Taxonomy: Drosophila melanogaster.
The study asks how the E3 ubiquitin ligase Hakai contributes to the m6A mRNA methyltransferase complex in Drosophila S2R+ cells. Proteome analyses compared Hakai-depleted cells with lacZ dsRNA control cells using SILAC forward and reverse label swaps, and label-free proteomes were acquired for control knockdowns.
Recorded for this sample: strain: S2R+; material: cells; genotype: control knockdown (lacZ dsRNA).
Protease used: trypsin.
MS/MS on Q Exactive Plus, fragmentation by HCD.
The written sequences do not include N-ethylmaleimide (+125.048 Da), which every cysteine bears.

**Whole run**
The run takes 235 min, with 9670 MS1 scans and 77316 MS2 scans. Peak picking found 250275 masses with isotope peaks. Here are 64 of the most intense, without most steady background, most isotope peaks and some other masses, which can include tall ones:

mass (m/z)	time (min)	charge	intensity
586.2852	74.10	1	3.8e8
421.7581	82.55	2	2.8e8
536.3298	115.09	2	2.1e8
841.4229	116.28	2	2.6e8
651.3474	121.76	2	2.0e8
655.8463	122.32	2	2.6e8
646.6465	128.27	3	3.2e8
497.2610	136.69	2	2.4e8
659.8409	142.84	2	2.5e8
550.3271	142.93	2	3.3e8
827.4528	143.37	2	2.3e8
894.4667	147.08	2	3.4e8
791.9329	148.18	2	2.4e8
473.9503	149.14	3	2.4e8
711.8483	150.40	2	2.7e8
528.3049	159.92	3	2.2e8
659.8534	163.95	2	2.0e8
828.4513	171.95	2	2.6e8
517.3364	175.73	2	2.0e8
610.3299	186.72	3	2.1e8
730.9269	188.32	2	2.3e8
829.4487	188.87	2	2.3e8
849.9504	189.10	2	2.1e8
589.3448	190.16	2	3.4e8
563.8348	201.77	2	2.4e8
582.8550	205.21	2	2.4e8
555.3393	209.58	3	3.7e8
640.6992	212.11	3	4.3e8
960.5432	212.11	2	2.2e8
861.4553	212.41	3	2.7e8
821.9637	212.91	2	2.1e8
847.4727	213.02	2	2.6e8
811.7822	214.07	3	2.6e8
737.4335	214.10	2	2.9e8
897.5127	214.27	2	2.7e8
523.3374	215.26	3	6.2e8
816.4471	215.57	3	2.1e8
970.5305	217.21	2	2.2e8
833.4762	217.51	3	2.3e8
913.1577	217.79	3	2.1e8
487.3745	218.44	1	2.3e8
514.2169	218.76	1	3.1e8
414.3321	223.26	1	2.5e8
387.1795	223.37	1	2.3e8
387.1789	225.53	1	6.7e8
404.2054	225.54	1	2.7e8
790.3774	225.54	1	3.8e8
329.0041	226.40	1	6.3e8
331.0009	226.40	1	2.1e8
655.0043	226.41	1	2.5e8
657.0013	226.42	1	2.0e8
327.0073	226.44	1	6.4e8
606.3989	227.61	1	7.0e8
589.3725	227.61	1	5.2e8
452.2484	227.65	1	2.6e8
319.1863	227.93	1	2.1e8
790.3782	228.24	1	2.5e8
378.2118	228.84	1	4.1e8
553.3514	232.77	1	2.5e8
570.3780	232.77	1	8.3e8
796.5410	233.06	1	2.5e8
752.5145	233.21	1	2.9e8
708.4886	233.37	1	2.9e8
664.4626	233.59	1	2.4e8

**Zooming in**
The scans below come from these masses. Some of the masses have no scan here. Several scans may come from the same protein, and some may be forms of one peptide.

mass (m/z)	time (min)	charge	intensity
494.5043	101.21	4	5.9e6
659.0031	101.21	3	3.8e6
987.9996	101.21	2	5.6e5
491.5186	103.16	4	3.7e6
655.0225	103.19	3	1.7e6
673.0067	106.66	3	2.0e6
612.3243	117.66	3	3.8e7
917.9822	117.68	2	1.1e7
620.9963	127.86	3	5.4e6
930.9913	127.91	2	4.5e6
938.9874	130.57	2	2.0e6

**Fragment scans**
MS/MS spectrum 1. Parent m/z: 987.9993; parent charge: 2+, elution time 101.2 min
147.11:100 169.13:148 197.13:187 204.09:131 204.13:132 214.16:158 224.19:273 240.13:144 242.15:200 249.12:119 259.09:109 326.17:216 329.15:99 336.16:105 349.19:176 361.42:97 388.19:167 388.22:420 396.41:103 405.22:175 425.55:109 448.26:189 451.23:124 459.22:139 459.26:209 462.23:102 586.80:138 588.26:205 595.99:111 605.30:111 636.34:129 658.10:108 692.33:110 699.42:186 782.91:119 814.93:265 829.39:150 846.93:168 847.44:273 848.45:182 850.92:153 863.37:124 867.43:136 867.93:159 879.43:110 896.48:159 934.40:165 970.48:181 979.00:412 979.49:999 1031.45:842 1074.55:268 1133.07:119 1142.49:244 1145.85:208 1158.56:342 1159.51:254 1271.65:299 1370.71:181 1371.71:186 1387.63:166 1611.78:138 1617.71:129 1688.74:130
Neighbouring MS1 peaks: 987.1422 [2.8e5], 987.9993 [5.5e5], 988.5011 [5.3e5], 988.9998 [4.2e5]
Fragment matches: 147.11 is y1 | 349.19 is y3 | 448.26 is y4 | 692.33 is y6 | 829.39 is y7 | 1158.56 is y10 | 1271.65 is y11 | 1370.71 is y12 | 867.43 is y15^2+ | 242.15 is b2 | 405.22 is b3 | 879.43 is b15^2+ | 388.19 is b3-17 | 459.22 is b4-17 | 588.26 is b5-17 | 214.16 is a2 | 979.00 is parent-18^2+ | 979.49 is parent-17^2+ | 867.93 is y15^2+ iso1 | 1371.71 is y12 iso1
ID: QLYAEVISNKHEDVMAK, probability 99%
From: 26S proteasome non-ATPase regulatory subunit 1 (Rpn2, Q9V3P6)

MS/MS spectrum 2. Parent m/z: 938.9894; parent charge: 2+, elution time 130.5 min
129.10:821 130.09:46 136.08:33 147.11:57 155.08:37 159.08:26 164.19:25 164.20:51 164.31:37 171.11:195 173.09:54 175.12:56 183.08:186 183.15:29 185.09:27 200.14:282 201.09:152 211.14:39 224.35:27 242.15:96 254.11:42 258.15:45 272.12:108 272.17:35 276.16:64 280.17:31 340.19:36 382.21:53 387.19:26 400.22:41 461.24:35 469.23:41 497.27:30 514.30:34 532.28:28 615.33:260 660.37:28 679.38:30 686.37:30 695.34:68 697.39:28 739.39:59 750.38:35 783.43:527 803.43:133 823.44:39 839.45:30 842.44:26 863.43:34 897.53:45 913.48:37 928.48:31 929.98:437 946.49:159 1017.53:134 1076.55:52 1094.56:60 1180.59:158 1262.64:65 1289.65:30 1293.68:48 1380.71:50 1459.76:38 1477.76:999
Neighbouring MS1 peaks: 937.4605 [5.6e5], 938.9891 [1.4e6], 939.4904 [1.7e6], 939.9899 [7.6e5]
Fragment matches: 147.11 is y1 | 276.16 is y2 | 615.33 is y5 | 686.37 is y6 | 783.43 is y7 | 946.49 is y8 | 1017.53 is y9 | 1180.59 is y10 | 1293.68 is y11 | 1380.71 is y12 | 1477.76 is y13 | 739.39 is y13^2+ | 803.43 is y14^2+ | 201.09 is b2 | 272.12 is b3 | 400.22 is b4 | 497.27 is b5 | 697.39 is b7 | 1094.56 is b10 | 1262.64 is b12 | 129.10 is y1-18 | 130.09 is y1-17 | 258.15 is y2-18 | 387.19 is y3-18 | 928.48 is y8-18 | 1459.76 is y13-18 | 183.08 is b2-18 | 254.11 is b3-18 | 382.21 is b4-18 | 679.38 is b7-18 | 842.44 is b8-18 | 913.48 is b9-18 | 1076.55 is b10-18 | 173.09 is a2 | 929.98 is parent-18^2+ | 183.15 is int(PL-28) | 185.09 is int(PS) | 200.14 is int(AK) | 211.14 is int(PL) | 340.19 is int(PLE) | 461.24 is int(PSLY) | 469.23 is int(PLEE) | 532.28 is int(PSLYA) | 695.34 is int(PSLYAY) | 136.08 is Imm-Y
ID: (+42.01)-SAAKPSLYAYPAPLEEK, probability 80%
From: 26S proteasome non-ATPase regulatory subunit 1 (Rpn2, Q9V3P6), if the peptide is right

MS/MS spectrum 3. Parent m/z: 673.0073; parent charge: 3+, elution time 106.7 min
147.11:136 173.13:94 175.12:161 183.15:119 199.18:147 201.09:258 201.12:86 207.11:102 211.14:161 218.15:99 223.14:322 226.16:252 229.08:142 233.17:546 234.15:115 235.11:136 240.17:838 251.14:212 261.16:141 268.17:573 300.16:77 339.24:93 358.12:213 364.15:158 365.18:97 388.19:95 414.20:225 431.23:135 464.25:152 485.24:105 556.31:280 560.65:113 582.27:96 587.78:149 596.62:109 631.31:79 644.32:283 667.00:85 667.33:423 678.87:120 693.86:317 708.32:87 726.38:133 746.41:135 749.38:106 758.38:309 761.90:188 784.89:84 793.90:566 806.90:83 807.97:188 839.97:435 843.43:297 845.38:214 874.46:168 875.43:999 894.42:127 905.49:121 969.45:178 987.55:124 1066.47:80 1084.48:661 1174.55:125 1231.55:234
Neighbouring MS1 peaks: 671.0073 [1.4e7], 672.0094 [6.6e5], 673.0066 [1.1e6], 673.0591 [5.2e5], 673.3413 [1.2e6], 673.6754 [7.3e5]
Fragment matches: 147.11 is y1 | 218.15 is y2 | 365.18 is y3 | 464.25 is y4 | 708.32 is y6 | 845.38 is y7 | 1174.55 is y10 | 587.78 is y10^2+ | 644.32 is y11^2+ | 693.86 is y12^2+ | 758.38 is y13^2+ | 793.90 is y14^2+ | 875.43 is y15^2+ | 268.17 is b2 | 431.23 is b3 | 631.31 is b5 | 201.12 is y2-17 | 726.38 is y13-64^2+ | 749.38 is y13-18^2+ | 761.90 is y14-64^2+ | 784.89 is y14-18^2+ | 843.43 is y15-64^2+ | 251.14 is b2-17 | 414.20 is b3-17 | 485.24 is b4-17 | 240.17 is a2 | 667.00 is parent-18^3+ | 667.33 is parent-17^3+ | 201.09 is int(AE) | 207.11 is int(YA-28) | 235.11 is int(YA) | 300.16 is int(AEV) | 364.15 is int(YAE)
ID: (+26.02)-QLYAEVISNKHEDVM(+15.99)AK, probability 80%
From: 26S proteasome non-ATPase regulatory subunit 1 (Rpn2, Q9V3P6), if the peptide is right

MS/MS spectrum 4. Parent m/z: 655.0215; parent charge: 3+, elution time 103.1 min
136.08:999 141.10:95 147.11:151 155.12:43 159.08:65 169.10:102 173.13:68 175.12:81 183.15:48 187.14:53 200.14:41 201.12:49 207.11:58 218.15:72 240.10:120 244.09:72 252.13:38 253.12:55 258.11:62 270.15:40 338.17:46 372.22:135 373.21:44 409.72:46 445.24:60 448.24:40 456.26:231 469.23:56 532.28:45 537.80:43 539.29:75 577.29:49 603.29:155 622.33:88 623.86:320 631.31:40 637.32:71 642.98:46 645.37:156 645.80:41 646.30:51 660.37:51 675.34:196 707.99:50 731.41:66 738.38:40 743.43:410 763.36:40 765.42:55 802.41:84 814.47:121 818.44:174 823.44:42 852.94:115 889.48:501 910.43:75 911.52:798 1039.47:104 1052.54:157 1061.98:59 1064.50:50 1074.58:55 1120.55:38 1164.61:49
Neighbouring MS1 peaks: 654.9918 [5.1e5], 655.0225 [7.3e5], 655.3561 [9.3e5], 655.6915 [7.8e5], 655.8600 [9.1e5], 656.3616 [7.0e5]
Fragment matches: 147.11 is y1 | 743.43 is y6 | 372.22 is y6^2+ | 814.47 is y7 | 911.52 is y8 | 456.26 is y8^2+ | 1074.58 is y9 | 537.80 is y9^2+ | 159.08 is b2 | 818.44 is b8 | 409.72 is b8^2+ | 889.48 is b9 | 445.24 is b9^2+ | 1052.54 is b10 | 141.10 is int(PA-28) | 169.10 is int(PA) | 173.13 is int(SL-28) | 200.14 is int(AK) | 201.12 is int(SL) | 469.23 is int(PLEE) | 532.28 is int(PSLYA) | 637.32 is int(PAPLEE) | 136.08 is Imm-Y
ID: SAAKPSLYAYPAPLEEKK, probability 90%
From: 26S proteasome non-ATPase regulatory subunit 1 (Rpn2, Q9V3P6)

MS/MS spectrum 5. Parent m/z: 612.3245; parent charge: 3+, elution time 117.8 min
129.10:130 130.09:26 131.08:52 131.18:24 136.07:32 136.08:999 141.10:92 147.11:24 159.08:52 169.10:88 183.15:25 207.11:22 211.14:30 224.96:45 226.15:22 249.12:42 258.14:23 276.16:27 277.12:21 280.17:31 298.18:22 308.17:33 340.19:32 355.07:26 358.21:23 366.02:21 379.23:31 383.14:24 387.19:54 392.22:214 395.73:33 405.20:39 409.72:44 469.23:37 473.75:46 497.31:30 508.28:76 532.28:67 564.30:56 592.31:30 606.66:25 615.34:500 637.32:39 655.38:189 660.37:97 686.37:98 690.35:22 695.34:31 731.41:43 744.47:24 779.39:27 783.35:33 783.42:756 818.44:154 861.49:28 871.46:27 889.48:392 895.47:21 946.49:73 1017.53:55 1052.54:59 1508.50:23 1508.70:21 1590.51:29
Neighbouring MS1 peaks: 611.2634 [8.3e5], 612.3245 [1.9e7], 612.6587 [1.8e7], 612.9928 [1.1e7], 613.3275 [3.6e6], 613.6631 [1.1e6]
Against scan 4, the neutral mass is about 128.09 Da lighter. The peaks in common include scan 4's b2, b8, b8^2+, b9, b10 and y1. Moved by the same mass, divided by the ion's charge: that scan's y6 to 615.34 (y5 here), y6^2+ to 308.17 (y5^2+ here), y7 to 686.37 (y6 here), y8 to 783.42 (y7 here), y8^2+ to 392.22 (y7^2+ here).
Fragment matches: 147.11 is y1 | 276.16 is y2 | 405.20 is y3 | 615.34 is y5 | 308.17 is y5^2+ | 686.37 is y6 | 783.42 is y7 | 392.22 is y7^2+ | 946.49 is y8 | 473.75 is y8^2+ | 1017.53 is y9 | 159.08 is b2 | 358.21 is b4 | 655.38 is b7 | 818.44 is b8 | 409.72 is b8^2+ | 889.48 is b9 | 1052.54 is b10 | 129.10 is y1-18 | 130.09 is y1-17 | 258.14 is y2-18 | 387.19 is y3-18 | 871.46 is b9-18 | 131.08 is a2 | 861.49 is a9 | 141.10 is int(PA-28) | 169.10 is int(PA) | 183.15 is int(PL-28) | 211.14 is int(PL) | 226.15 is int(KP) | 280.17 is int(PSL-18) | 298.18 is int(PSL) | 340.19 is int(PLE) | 379.23 is int(PAPL) | 469.23 is int(PLEE) | 508.28 is int(PAPLE) | 532.28 is int(PSLYA) | 637.32 is int(PAPLEE) | 695.34 is int(PSLYAY) | 136.08 is Imm-Y
ID: SAAKPSLYAYPAPLEEK, probability 99%
From: 26S proteasome non-ATPase regulatory subunit 1 (Rpn2, Q9V3P6)

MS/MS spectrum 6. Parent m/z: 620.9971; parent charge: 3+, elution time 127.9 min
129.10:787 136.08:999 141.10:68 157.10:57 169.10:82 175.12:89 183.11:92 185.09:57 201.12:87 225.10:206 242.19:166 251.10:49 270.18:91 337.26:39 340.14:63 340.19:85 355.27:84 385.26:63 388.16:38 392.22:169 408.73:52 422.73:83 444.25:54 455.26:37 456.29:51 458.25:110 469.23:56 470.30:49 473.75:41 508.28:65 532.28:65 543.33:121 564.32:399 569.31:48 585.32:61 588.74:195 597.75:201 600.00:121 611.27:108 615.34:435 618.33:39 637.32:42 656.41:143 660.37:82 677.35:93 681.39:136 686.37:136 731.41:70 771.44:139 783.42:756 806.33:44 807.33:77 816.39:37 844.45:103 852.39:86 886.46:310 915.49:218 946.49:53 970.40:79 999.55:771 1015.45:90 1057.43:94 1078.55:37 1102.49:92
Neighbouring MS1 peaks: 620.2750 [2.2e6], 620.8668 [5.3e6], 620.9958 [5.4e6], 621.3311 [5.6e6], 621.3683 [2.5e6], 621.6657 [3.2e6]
Fragment matches: 615.34 is y5 | 686.37 is y6 | 783.42 is y7 | 392.22 is y7^2+ | 946.49 is y8 | 473.75 is y8^2+ | 185.09 is b2 | 681.39 is b7 | 844.45 is b8 | 422.73 is b8^2+ | 915.49 is b9 | 458.25 is b9^2+ | 1078.55 is b10 | 129.10 is y1-18 | 157.10 is a2 | 340.19 is int(PLE) | 469.23 is int(PLEE) | 508.28 is int(PAPLE) | 532.28 is int(PSLYA) | 637.32 is int(PAPLEE) | 136.08 is Imm-Y
ID: (+26.02)-SAAKPSLYAYPAPLEEK, probability 30%
From: 26S proteasome non-ATPase regulatory subunit 1 (Rpn2, Q9V3P6), if the peptide is right

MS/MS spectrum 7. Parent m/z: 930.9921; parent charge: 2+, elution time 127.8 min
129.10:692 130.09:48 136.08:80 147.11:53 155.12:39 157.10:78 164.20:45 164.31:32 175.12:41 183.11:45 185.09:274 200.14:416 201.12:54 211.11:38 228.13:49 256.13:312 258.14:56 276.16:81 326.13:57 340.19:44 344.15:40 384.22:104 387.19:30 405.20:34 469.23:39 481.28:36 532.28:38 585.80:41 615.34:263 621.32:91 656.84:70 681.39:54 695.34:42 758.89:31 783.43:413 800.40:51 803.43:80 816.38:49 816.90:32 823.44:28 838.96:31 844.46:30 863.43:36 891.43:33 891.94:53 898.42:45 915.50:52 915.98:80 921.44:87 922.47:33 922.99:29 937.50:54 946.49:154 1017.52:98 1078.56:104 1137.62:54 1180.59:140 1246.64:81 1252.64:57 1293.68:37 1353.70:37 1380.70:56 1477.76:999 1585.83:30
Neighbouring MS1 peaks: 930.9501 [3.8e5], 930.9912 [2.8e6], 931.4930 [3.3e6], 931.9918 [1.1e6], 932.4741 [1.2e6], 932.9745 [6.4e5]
Against scan 5, the neutral mass is about 26.02 Da heavier. Shared peaks include that scan's y1, y2, y3, y5, y7, y8 and y9. Moved by the same mass: scan 5's b2 to 185.09, b4 to 384.22, b7 to 681.39, b8 to 844.46, b9 to 915.50.
Fragment matches: 147.11 is y1 | 276.16 is y2 | 405.20 is y3 | 615.34 is y5 | 783.43 is y7 | 946.49 is y8 | 1017.52 is y9 | 1180.59 is y10 | 1293.68 is y11 | 1380.70 is y12 | 1477.76 is y13 | 803.43 is y14^2+ | 838.96 is y15^2+ | 185.09 is b2 | 256.13 is b3 | 384.22 is b4 | 481.28 is b5 | 681.39 is b7 | 844.46 is b8 | 915.50 is b9 | 1078.56 is b10 | 1246.64 is b12 | 1585.83 is b15 | 129.10 is y1-18 | 130.09 is y1-17 | 258.14 is y2-18 | 387.19 is y3-18 | 157.10 is a2 | 228.13 is a3 | 183.11 is int(SL-18) | 200.14 is int(AK) | 201.12 is int(SL) | 340.19 is int(PLE) | 469.23 is int(PLEE) | 532.28 is int(PSLYA) | 695.34 is int(PSLYAY) | 136.08 is Imm-Y
ID: (+26.02)-SAAKPSLYAYPAPLEEK, probability 55%
From: 26S proteasome non-ATPase regulatory subunit 1 (Rpn2, Q9V3P6), if the peptide is right

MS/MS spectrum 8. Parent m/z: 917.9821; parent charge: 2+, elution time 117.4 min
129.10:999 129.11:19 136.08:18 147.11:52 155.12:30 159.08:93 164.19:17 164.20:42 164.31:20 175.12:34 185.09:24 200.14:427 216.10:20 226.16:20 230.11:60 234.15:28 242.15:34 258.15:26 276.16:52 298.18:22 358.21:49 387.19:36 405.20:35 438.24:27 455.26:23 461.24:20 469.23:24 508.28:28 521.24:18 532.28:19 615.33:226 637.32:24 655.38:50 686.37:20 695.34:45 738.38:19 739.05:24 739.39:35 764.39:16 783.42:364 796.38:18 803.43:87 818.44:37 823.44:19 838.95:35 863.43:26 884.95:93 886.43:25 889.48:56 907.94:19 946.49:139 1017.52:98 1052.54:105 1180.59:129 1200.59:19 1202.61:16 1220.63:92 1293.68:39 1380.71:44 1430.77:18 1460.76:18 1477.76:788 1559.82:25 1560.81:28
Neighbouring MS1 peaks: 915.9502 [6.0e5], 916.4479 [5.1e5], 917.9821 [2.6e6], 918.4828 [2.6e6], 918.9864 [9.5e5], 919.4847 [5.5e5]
Same neutral mass as scan 5, at another charge and at about the same time. The peaks in common include that scan's y1, y2, y3, y5, y6, y7, y8 and y9.
Fragment matches: 147.11 is y1 | 276.16 is y2 | 405.20 is y3 | 615.33 is y5 | 686.37 is y6 | 783.42 is y7 | 946.49 is y8 | 1017.52 is y9 | 1180.59 is y10 | 1293.68 is y11 | 1380.71 is y12 | 1477.76 is y13 | 739.39 is y13^2+ | 803.43 is y14^2+ | 838.95 is y15^2+ | 159.08 is b2 | 230.11 is b3 | 358.21 is b4 | 455.26 is b5 | 655.38 is b7 | 818.44 is b8 | 889.48 is b9 | 1052.54 is b10 | 1220.63 is b12 | 1430.77 is b14 | 1559.82 is b15 | 129.10 is y1-18 | 258.15 is y2-18 | 387.19 is y3-18 | 438.24 is b5-17 | 1202.61 is b12-18 | 185.09 is int(PS) | 200.14 is int(AK) | 226.16 is int(KP) | 298.18 is int(PSL) | 461.24 is int(PSLY) | 469.23 is int(PLEE) | 508.28 is int(PAPLE) | 532.28 is int(PSLYA) | 637.32 is int(PAPLEE) | 695.34 is int(PSLYAY) | 136.08 is Imm-Y | 1560.81 is b15 iso1
ID: SAAKPSLYAYPAPLEEK, probability 99%
From: 26S proteasome non-ATPase regulatory subunit 1 (Rpn2, Q9V3P6)

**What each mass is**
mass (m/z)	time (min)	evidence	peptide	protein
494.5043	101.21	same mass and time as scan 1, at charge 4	QLYAEVISNKHEDVMAK	Rpn2
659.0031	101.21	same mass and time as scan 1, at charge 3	QLYAEVISNKHEDVMAK	Rpn2
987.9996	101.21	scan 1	QLYAEVISNKHEDVMAK	Rpn2
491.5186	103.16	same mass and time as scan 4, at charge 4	SAAKPSLYAYPAPLEEKK	Rpn2
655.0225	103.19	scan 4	SAAKPSLYAYPAPLEEKK	Rpn2
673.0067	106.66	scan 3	(+26.02)-QLYAEVISNKHEDVM(+15.99)AK (uncertain)	Rpn2, if the peptide is right
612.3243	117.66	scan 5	SAAKPSLYAYPAPLEEK	Rpn2
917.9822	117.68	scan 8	SAAKPSLYAYPAPLEEK	Rpn2
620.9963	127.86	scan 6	(+26.02)-SAAKPSLYAYPAPLEEK (only a guess)	Rpn2, if the peptide is right
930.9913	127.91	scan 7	(+26.02)-SAAKPSLYAYPAPLEEK (uncertain)	Rpn2, if the peptide is right
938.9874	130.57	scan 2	(+42.01)-SAAKPSLYAYPAPLEEK (uncertain)	Rpn2, if the peptide is right

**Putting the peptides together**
- Scans 1, 4, 5 and 8: 3 peptides of 26S proteasome non-ATPase regulatory subunit 1 (Rpn2, Q9V3P6). These scans cover residues 727-743 and 820-837 of its 1020 residues. Scans 2, 3, 6 and 7 may belong here too.